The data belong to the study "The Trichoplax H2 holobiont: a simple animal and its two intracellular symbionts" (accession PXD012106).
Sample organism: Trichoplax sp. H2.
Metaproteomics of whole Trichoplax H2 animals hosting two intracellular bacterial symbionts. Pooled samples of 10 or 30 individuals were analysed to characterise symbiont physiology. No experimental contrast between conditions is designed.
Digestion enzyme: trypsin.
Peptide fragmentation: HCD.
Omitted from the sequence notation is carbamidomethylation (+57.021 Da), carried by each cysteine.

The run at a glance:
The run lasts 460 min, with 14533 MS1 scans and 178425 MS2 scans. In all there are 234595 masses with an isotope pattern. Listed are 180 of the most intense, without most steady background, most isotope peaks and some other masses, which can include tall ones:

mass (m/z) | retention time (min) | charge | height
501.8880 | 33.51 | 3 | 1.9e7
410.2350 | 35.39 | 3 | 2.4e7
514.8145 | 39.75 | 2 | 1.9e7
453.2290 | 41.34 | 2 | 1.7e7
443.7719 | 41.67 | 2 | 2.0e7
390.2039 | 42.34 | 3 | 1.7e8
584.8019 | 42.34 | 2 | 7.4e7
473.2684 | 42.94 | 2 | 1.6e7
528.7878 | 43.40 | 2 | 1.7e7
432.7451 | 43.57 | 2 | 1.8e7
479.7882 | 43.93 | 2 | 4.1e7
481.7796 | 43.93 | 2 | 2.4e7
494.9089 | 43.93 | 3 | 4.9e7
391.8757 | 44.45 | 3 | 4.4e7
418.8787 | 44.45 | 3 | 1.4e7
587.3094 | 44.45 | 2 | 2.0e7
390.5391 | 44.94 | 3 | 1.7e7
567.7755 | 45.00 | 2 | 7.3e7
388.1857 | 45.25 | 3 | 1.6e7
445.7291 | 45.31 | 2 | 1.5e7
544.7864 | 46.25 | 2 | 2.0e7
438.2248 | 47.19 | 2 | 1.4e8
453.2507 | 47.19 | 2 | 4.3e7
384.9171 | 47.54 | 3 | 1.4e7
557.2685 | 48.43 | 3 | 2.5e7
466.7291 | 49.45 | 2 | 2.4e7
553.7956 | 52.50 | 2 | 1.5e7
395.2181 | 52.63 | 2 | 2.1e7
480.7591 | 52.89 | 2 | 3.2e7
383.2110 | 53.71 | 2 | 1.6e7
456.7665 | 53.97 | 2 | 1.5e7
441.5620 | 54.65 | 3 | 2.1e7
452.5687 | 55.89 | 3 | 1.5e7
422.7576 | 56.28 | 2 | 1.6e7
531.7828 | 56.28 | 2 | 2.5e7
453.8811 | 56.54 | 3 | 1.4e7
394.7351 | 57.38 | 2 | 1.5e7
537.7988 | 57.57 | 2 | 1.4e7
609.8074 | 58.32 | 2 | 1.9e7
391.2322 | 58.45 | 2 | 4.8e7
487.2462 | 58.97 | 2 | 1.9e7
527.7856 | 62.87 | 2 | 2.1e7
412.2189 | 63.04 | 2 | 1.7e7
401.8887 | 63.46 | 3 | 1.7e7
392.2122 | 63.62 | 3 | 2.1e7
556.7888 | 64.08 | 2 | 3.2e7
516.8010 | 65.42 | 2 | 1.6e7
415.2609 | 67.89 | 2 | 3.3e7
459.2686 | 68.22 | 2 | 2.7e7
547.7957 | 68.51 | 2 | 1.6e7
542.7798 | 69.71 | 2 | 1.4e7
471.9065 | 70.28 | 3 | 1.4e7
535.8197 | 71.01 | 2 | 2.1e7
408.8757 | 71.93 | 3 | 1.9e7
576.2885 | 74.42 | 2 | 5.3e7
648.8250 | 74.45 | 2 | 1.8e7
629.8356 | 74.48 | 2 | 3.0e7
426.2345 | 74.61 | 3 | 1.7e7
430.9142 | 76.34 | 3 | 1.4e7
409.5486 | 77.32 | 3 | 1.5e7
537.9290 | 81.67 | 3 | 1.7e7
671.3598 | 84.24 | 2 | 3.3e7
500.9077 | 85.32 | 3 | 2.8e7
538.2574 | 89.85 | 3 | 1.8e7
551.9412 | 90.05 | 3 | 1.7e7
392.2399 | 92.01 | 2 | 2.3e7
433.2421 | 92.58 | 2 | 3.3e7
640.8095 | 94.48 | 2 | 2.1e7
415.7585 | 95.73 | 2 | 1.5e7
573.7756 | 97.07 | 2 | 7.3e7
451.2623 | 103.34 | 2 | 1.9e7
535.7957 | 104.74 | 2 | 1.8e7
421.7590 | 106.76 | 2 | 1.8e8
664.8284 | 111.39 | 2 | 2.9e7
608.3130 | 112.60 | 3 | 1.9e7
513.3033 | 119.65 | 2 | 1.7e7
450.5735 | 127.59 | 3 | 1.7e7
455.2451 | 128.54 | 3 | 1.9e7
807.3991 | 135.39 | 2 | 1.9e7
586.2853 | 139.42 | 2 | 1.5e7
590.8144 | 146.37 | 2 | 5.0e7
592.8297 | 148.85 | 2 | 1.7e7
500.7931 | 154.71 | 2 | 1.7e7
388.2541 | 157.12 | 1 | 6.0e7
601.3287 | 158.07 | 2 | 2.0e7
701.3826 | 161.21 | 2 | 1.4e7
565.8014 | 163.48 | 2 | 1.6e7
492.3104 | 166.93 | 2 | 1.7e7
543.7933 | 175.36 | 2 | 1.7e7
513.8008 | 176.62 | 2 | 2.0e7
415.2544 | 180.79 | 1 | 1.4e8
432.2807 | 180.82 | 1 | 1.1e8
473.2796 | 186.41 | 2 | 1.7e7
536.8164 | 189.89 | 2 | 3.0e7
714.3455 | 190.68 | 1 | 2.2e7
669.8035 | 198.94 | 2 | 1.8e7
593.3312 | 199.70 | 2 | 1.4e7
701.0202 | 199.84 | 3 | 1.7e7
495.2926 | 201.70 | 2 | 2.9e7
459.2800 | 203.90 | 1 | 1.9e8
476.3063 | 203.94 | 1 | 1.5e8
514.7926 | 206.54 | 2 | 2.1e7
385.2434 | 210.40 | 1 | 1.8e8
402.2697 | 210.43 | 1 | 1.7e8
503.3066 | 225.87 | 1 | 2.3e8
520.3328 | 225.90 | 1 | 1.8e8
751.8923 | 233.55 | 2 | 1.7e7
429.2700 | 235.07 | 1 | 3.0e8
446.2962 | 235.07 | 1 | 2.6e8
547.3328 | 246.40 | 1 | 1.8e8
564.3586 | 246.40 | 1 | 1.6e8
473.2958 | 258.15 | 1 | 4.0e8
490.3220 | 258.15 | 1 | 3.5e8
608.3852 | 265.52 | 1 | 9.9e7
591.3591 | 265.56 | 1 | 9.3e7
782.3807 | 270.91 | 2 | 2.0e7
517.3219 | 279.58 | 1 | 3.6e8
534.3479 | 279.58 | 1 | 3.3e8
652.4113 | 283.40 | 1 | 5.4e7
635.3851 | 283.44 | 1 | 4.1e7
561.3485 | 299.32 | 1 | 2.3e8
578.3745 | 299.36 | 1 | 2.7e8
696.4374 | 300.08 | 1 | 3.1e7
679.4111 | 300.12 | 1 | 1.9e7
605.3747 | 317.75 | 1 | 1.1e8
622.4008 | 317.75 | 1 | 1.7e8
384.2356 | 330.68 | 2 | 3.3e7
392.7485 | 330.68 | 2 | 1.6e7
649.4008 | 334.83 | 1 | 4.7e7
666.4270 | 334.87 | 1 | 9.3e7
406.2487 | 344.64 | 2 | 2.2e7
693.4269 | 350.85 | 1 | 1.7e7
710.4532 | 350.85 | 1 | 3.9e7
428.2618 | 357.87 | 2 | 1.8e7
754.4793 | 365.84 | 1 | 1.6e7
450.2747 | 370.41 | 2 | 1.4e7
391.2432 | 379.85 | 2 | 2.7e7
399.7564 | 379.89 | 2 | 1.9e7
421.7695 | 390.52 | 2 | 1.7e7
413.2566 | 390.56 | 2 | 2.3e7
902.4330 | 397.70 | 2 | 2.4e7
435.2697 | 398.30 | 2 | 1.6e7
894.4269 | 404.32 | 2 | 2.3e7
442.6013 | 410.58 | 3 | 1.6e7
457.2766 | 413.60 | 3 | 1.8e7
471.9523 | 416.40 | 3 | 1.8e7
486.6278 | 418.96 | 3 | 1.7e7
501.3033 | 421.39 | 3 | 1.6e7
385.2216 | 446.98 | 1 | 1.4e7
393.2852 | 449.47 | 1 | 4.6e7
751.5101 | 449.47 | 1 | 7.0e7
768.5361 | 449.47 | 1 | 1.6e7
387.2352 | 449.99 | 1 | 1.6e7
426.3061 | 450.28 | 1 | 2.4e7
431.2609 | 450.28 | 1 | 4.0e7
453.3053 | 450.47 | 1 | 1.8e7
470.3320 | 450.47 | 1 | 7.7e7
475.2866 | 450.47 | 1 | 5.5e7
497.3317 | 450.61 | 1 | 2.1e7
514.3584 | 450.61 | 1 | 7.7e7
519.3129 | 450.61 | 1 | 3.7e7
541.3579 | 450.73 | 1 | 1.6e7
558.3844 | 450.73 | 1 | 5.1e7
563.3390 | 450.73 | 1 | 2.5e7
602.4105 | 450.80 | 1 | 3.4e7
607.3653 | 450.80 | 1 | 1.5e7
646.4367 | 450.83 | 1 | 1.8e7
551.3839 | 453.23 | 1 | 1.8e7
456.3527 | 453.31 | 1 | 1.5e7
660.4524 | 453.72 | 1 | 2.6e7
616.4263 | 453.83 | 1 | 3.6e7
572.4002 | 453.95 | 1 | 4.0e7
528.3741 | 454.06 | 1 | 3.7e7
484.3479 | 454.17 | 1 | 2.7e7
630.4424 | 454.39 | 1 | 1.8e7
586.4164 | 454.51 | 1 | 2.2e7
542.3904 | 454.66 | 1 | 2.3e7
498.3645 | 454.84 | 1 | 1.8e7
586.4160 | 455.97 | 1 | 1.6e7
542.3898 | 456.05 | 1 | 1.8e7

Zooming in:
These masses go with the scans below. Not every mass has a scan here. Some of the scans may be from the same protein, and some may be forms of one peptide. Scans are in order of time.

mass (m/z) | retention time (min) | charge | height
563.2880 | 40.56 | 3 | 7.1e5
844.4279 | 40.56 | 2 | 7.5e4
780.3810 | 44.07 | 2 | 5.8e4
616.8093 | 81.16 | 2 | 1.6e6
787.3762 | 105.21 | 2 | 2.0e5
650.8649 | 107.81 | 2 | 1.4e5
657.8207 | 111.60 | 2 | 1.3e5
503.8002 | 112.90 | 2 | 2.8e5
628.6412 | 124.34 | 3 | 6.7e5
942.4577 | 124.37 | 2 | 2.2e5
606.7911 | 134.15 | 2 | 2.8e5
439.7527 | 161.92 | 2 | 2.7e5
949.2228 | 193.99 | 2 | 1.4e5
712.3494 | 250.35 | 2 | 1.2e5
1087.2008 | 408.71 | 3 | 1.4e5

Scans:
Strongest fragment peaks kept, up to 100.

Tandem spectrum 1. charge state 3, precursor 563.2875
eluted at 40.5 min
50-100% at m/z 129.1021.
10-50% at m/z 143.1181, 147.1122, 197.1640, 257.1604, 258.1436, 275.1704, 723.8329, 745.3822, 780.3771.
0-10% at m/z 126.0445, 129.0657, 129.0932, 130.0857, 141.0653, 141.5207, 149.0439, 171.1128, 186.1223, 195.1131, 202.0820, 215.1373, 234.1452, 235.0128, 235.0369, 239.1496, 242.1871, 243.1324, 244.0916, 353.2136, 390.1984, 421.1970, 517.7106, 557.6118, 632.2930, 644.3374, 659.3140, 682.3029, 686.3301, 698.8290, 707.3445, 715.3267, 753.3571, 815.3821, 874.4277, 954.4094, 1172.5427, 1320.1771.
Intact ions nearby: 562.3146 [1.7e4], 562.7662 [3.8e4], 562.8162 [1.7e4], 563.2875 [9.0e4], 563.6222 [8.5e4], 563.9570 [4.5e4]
Assigned peaks:
- y1-H2O, 129.1021
- y1-NH3, 130.0857
- y1, 147.1122
- b2, 242.1871
- y2-H2O, 257.1604
- y2-NH3, 258.1436
- y2, 275.1704
- b3-H2O, 353.2136
- y3, 390.1984
- parent-NH3^3+, 557.6118
- y5, 632.2930
- y11^2+, 659.3140
- b6, 686.3301
- b12-NH3^2+, 698.8290
- b12^2+, 707.3445
- y12-NH3^2+, 715.3267
- y12^2+, 723.8329
- y6, 745.3822
- y13^2+, 780.3771
- y7, 874.4277
Candidates:
1. KIEEEGKELNQDQK [confident]

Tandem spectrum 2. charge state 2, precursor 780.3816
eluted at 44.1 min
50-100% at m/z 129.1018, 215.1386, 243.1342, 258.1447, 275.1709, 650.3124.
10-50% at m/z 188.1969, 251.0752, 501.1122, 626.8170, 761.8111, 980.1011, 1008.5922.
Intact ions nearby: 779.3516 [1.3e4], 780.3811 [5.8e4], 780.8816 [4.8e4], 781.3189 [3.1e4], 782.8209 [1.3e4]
Assigned peaks:
- y1-H2O, 129.1018
- a2, 215.1386
- b2, 243.1342
- y2-NH3, 258.1447
- y2, 275.1709
- y11-H2O^2+, 650.3124
Candidates:
1. IEEEGKELNQDQK [tentative]

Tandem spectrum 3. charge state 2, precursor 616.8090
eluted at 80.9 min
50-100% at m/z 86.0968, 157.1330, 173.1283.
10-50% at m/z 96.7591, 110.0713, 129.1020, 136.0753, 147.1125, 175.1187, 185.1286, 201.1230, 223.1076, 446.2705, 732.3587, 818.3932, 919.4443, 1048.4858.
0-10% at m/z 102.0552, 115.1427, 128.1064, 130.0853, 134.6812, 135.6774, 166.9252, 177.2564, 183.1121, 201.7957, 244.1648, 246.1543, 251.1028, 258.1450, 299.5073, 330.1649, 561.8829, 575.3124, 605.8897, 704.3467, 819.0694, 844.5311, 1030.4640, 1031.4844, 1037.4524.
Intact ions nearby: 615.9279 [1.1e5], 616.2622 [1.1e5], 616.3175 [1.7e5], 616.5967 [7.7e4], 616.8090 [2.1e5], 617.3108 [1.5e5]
Assigned peaks:
- immonium L/I, 86.0968
- immonium E, 102.0552
- a2, 157.1330
- internal SL-CO, 173.1283
- y1, 175.1187
- internal SL-H2O, 183.1121
- b2, 185.1286
- internal SL, 201.1230
- y2, 246.1543
- internal ESL, 330.1649
- y4, 446.2705
- y5, 575.3124
- y6, 704.3467
- y7, 818.3932
- y8, 919.4443
- y9-H2O, 1030.4640
- y9, 1048.4858
Candidates:
1. AIETNEESLAR [confident]

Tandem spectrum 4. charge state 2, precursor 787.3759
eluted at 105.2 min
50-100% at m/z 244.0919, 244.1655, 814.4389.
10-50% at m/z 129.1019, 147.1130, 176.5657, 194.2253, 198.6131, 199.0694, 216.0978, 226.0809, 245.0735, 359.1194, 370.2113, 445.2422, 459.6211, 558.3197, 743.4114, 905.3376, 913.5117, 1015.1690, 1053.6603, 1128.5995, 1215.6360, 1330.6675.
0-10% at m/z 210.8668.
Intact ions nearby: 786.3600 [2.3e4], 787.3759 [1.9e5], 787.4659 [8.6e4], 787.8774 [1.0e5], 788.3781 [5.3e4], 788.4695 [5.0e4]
Assigned peaks:
- y1-H2O, 129.1019
- y1, 147.1130
- a2, 216.0978
- b2-H2O, 226.0809
- b2, 244.0919
- y2, 244.1655
- b3, 359.1194
- internal ANAL, 370.2113
- y4, 445.2422
- y5, 558.3197
- y7, 743.4114
- y8, 814.4389
- y9, 913.5117
- y11, 1128.5995
- y12, 1215.6360
- y13, 1330.6675
Candidates:
1. NEDSSQVANALSNPK [confident]

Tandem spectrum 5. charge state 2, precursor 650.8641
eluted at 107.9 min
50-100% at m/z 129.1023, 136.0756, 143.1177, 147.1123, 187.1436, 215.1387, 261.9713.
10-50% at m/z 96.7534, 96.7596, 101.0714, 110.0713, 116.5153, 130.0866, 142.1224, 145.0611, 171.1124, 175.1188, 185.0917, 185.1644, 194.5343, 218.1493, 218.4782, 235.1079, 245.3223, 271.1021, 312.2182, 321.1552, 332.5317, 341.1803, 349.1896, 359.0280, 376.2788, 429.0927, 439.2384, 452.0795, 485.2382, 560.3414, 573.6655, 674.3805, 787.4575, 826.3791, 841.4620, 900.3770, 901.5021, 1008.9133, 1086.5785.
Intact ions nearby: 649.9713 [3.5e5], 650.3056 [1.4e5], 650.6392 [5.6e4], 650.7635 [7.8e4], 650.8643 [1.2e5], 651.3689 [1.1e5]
Assigned peaks:
- immonium Q, 101.0714
- y1-H2O, 129.1023
- y1-NH3, 130.0866
- y1, 147.1123
- a2, 187.1436
- b2, 215.1387
- y2, 218.1493
- y6, 560.3414
- y7, 674.3805
- y8, 787.4575
- y9, 901.5021
- y11, 1086.5785
Candidates:
1. ITGQNLNAGLTAK [confident]

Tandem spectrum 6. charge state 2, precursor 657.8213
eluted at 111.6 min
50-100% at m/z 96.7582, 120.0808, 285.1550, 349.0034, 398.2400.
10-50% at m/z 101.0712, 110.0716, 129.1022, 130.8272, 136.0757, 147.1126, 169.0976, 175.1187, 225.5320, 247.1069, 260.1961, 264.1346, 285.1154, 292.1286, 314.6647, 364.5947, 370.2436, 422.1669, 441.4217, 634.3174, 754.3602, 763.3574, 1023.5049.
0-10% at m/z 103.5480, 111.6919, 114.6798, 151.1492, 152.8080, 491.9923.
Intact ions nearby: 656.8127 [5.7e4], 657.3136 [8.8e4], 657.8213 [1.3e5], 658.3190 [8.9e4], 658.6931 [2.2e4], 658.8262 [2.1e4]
Assigned peaks:
- a1, 101.0712
- immonium F, 120.0808
- y1-H2O, 129.1022
- immonium Y, 136.0757
- y1, 147.1126
- a2, 264.1346
- b2, 292.1286
- b3-NH3, 422.1669
- y7, 634.3174
- y8, 763.3574
- y10, 1023.5049
Candidates:
1. QYFLEGSNGATK [fairly confident]

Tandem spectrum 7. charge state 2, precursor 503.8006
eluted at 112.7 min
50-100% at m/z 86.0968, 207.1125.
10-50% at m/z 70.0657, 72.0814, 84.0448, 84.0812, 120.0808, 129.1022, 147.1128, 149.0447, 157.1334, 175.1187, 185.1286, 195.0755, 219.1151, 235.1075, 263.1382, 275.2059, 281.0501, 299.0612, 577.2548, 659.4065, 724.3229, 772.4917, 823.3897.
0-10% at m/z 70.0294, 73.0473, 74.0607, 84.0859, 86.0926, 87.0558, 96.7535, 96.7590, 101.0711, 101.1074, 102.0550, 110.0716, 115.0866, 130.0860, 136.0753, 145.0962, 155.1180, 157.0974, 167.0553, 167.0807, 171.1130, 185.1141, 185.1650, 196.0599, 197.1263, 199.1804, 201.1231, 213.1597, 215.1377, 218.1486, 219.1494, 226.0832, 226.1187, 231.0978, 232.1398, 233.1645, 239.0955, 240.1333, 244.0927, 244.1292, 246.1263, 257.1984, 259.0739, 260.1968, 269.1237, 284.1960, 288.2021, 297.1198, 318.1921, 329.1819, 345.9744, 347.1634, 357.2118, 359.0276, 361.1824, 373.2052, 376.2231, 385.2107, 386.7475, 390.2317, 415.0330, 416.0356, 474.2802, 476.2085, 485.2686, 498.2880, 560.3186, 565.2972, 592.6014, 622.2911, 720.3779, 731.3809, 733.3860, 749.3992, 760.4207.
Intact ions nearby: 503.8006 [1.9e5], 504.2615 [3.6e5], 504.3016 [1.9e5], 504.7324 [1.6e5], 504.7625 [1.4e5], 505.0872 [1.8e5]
Assigned peaks:
- immonium V, 72.0814
- immonium K-NH3, 84.0812
- immonium L/I, 86.0968
- immonium K, 101.1074
- immonium F, 120.0808
- y1-H2O, 129.1022
- y1-NH3, 130.0860
- y1, 147.1128
- internal GV, 157.0974
- internal IG, 171.1130
- internal VI-CO, 185.1650
- a2, 207.1125
- internal VI, 213.1597
- b2, 235.1075
- internal DK, 244.1292
- y2-H2O, 257.1984
- y2, 275.2059
- internal IDK, 357.2118
- y3-NH3, 373.2052
- y7^2+, 386.7475
- y3, 390.2317
- y6, 659.4065
- y7, 772.4917
Candidates:
1. SFIGVIDKK [fairly confident]

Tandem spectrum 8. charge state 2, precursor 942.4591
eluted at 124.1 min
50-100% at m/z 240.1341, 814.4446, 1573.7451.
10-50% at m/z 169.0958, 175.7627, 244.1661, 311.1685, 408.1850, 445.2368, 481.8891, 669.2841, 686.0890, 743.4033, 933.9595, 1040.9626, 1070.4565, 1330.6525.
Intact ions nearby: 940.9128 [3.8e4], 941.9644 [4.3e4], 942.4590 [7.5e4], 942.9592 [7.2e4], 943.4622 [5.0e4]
Against scan 4, the neutral mass is about 310.17 Da heavier. Shared peaks include scan 4's y2, y4, y7, y8 and y13. Moved by the same mass: scan 4's b3 to 669.2841 (b7 here).
Assigned peaks:
- b2, 169.0958
- b3, 240.1341
- y2, 244.1661
- b4, 311.1685
- b5-NH3, 408.1850
- y4, 445.2368
- b7, 669.2841
- y7, 743.4033
- y8, 814.4446
- parent-NH3^2+, 933.9595
- b11, 1070.4565
- y13, 1330.6525
- y15, 1573.7451
Candidates:
1. PAAANEDSSQVANALSNPK [confident]

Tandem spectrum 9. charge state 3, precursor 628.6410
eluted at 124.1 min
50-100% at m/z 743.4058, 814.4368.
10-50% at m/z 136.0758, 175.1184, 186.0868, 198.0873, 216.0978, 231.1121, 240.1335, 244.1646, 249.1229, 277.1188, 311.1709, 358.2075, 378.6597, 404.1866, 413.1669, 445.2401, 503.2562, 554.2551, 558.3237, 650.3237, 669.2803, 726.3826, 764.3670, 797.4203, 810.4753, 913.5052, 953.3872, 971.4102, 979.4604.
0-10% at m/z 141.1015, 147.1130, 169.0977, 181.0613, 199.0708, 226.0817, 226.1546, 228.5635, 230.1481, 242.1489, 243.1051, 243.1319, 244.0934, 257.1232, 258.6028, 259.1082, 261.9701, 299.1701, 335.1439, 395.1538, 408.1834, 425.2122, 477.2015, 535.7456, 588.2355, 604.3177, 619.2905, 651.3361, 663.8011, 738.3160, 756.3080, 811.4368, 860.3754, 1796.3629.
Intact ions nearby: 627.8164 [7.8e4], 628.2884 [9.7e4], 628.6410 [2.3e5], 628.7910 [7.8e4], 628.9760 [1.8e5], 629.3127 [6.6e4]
The same neutral mass as scan 8, at another charge and at about the same time. Recurring here: scan 8's b2, b3, b4, b7, y2, y4, y7 and y8.
Assigned peaks:
- a2, 141.1015
- y1, 147.1130
- b2, 169.0977
- internal AN, 186.0868
- internal SQ-H2O, 198.0873
- internal SQ, 216.0978
- internal NE-H2O, 226.0817
- y2-H2O, 226.1546
- b3, 240.1335
- internal NE, 244.0934
- y2, 244.1646
- internal AAN, 257.1232
- internal QVA, 299.1701
- b4, 311.1709
- y3, 358.2075
- b5-NH3, 408.1834
- b5, 425.2122
- y4, 445.2401
- b6, 554.2551
- y5, 558.3237
- b7, 669.2803
- y7-NH3, 726.3826
- y7, 743.4058
- b8, 756.3080
- y8-NH3, 797.4203
- y8, 814.4368
- y9, 913.5052
- b10-H2O, 953.3872
- b10, 971.4102
Candidates:
1. PAAANEDSSQVANALSNPK [confident]

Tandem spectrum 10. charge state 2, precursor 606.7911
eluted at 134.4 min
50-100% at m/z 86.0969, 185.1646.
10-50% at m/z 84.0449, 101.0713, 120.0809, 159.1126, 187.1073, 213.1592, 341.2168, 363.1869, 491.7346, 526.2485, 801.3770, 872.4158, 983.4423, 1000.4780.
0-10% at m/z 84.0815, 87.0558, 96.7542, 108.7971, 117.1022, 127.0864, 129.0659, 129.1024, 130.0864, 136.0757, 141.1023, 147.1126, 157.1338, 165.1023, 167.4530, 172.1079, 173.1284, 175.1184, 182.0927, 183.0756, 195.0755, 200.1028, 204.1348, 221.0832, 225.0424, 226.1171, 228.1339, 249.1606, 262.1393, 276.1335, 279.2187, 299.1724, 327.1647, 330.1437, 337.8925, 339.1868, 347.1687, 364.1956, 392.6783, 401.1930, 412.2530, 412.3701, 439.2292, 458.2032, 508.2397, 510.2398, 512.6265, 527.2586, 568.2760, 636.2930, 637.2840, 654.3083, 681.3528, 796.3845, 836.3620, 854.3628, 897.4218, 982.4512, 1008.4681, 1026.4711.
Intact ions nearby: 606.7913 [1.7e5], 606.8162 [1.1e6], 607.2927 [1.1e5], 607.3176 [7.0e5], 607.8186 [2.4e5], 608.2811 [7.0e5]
Assigned peaks:
- immonium E-H2O, 84.0449
- immonium L/I, 86.0969
- immonium Y, 136.0757
- a2, 159.1126
- y1, 175.1184
- b2, 187.1073
- y3, 439.2292
- y4, 568.2760
- y5, 681.3528
- y6, 796.3845
- y7, 897.4218
- y8-H2O, 1008.4681
- y8, 1026.4711
Candidates:
1. SVETDLETYR [confident]
Apparently also in the isolation window: LVQAFQYTDK (2+), giving y1 147.1126, b2 213.1592, y2 262.1393, b3 341.2168, y3 363.1869, b4 412.2530, y4 526.2485, y5 654.3083, y6 801.3770, y7 872.4158, y8 1000.4780

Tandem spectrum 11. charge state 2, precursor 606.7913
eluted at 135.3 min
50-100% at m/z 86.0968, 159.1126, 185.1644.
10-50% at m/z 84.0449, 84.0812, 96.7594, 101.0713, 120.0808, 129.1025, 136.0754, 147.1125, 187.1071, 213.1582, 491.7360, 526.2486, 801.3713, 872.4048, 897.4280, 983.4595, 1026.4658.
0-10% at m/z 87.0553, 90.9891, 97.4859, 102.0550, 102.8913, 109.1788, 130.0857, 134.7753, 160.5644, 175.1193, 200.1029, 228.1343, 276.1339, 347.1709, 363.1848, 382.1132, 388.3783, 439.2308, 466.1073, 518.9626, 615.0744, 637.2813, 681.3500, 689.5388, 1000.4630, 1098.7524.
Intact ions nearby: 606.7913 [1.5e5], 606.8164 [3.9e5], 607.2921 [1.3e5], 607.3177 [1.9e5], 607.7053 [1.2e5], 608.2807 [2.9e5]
Same precursor as scan 10. Recurring here: scan 10's b2, y1, y3, y5, y7 and y8.
Assigned peaks:
- immonium E-H2O, 84.0449
- immonium L/I, 86.0968
- immonium E, 102.0550
- immonium Y, 136.0754
- a2, 159.1126
- y1, 175.1193
- b2, 187.1071
- y3, 439.2308
- y5, 681.3500
- y7, 897.4280
- y8, 1026.4658
Candidates:
1. SVETDLETYR [confident]
Apparently also in the isolation window: LVQAFQYTDK (2+), giving y1 147.1125, b2 213.1582, y3 363.1848, y4 526.2486, y6 801.3713, y8 1000.4630

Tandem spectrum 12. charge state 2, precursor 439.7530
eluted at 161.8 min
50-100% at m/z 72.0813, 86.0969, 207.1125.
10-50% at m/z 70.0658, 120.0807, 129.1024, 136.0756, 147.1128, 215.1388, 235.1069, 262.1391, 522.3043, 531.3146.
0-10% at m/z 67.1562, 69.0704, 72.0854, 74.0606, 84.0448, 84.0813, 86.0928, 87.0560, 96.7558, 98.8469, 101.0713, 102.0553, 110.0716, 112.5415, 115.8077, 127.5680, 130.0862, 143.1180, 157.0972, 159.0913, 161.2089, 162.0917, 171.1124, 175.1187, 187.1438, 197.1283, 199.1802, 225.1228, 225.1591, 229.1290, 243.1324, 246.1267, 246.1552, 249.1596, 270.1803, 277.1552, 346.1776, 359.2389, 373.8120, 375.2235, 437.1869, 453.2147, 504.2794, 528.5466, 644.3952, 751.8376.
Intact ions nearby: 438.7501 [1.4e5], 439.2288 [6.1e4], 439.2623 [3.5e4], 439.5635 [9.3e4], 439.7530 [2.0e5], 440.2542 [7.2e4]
Compared with scan 7, this peptide measures about 128.10 Da lighter. The peaks in common include that scan's b2 and y1. Shifted by that mass: scan 7's y3 to 262.1391 (y2 here), y6 to 531.3146 (y5 here), y7 to 644.3952 (y6 here).
Assigned peaks:
- immonium V, 72.0813
- immonium K-NH3, 84.0813
- immonium L/I, 86.0969
- immonium F, 120.0807
- y1-H2O, 129.1024
- y1-NH3, 130.0862
- internal IG-CO, 143.1180
- y1, 147.1128
- internal GV, 157.0972
- internal IG, 171.1124
- a2, 207.1125
- b2, 235.1069
- y2, 262.1391
- internal IGV, 270.1803
- y3, 375.2235
- b5, 504.2794
- y5, 531.3146
- y6, 644.3952
Candidates:
1. SFIGVIDK [confident]

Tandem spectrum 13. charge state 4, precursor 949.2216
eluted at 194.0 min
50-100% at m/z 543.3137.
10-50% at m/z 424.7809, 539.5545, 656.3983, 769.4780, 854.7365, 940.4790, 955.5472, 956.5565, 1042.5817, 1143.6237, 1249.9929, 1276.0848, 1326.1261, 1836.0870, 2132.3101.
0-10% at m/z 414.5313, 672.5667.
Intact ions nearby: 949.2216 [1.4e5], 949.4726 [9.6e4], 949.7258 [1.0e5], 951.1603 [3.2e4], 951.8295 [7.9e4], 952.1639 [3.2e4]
Assigned peaks:
- y5, 543.3137
- y6, 656.3983
- y7, 769.4780
- b16^2+, 940.4790
- y9, 955.5472
- y9 13C, 956.5565
- y10, 1042.5817
- y11, 1143.6237
- b23^2+, 1276.0848
Candidates:
1. VTEPVKEEPQQETVERPSN(+0.98)GDAEVTSGELLPAEVK via the M+1 peak [tentative]

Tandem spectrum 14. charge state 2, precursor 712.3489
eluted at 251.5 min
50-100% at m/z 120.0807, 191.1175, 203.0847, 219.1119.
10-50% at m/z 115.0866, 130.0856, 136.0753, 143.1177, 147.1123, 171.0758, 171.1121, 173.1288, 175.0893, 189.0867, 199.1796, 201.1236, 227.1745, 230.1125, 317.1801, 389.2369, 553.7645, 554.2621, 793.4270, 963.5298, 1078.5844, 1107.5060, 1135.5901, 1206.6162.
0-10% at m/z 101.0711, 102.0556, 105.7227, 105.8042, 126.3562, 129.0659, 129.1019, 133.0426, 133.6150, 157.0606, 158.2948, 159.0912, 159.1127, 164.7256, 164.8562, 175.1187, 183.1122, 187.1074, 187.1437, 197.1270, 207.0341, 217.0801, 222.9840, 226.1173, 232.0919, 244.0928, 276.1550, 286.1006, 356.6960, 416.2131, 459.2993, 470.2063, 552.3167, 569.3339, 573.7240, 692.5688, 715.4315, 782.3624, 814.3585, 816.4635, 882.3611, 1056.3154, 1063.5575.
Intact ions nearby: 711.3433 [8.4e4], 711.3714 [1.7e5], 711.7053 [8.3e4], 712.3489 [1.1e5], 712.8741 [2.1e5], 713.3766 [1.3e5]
Assigned peaks:
- immonium E, 102.0556
- immonium F, 120.0807
- y1-H2O, 129.1019
- y1-NH3, 130.0856
- immonium Y, 136.0753
- y1, 147.1123
- b2-H2O, 171.0758
- b2, 189.0867
- y2, 276.1550
- y3, 389.2369
- y8, 1063.5575
Candidates:
1. TSGDHFYNLIEK [fairly confident]

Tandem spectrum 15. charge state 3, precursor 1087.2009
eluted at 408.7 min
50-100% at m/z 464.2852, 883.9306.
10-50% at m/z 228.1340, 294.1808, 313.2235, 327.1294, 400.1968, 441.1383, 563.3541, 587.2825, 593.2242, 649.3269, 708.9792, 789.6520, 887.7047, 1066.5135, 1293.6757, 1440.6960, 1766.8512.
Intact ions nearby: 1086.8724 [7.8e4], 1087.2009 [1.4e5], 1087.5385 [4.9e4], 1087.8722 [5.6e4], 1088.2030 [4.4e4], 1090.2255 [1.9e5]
Assigned peaks: none
Candidates: not identified

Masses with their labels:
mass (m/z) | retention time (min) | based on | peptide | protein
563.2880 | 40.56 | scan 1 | KIEEEGKELNQDQK | Caprin-1 dimerization domain-containing protein (B3SDI8)
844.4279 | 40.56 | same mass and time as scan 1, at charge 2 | KIEEEGKELNQDQK | Caprin-1 dimerization domain-containing protein (B3SDI8)
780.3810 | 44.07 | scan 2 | IEEEGKELNQDQK (uncertain) | Caprin-1 dimerization domain-containing protein (B3SDI8), if the peptide is right
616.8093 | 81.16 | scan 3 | AIETNEESLAR | Caprin-1 dimerization domain-containing protein (B3SDI8)
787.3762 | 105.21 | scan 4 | NEDSSQVANALSNPK | Caprin-1 dimerization domain-containing protein (B3SDI8)
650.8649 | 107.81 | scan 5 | ITGQNLNAGLTAK | Sema domain-containing protein (B3RWZ9)
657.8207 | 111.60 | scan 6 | QYFLEGSNGATK | Caprin-1 dimerization domain-containing protein (B3SDI8)
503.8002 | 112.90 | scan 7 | SFIGVIDKK | Caprin-1 dimerization domain-containing protein (B3SDI8)
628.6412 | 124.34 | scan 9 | PAAANEDSSQVANALSNPK | Caprin-1 dimerization domain-containing protein (B3SDI8)
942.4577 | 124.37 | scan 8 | PAAANEDSSQVANALSNPK | Caprin-1 dimerization domain-containing protein (B3SDI8)
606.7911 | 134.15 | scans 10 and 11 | SVETDLETYR | Caprin-1 dimerization domain-containing protein (B3SDI8)
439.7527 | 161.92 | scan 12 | SFIGVIDK | Caprin-1 dimerization domain-containing protein (B3SDI8)
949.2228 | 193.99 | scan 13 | VTEPVKEEPQQETVERPSN(+0.98)GDAEVTSGELLPAEVK via the M+1 peak (uncertain) | Caprin-1 dimerization domain-containing protein (B3SDI8), if the peptide is right
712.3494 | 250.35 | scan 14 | TSGDHFYNLIEK | Caprin-1 dimerization domain-containing protein (B3SDI8)
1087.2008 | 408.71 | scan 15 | no label | -

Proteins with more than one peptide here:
- Scans 1, 3, 4, 6, 7, 8, 9, 10, 11, 12 and 14: 9 peptides of Caprin-1 dimerization domain-containing protein (TRIADDRAFT_62347, B3SDI8, Trichoplax adhaerens). These scans cover residues 2-40, 56-69, 77-86, 141-152 and 176-187 of its 396 residues. Scans 2 and 13 may belong here too.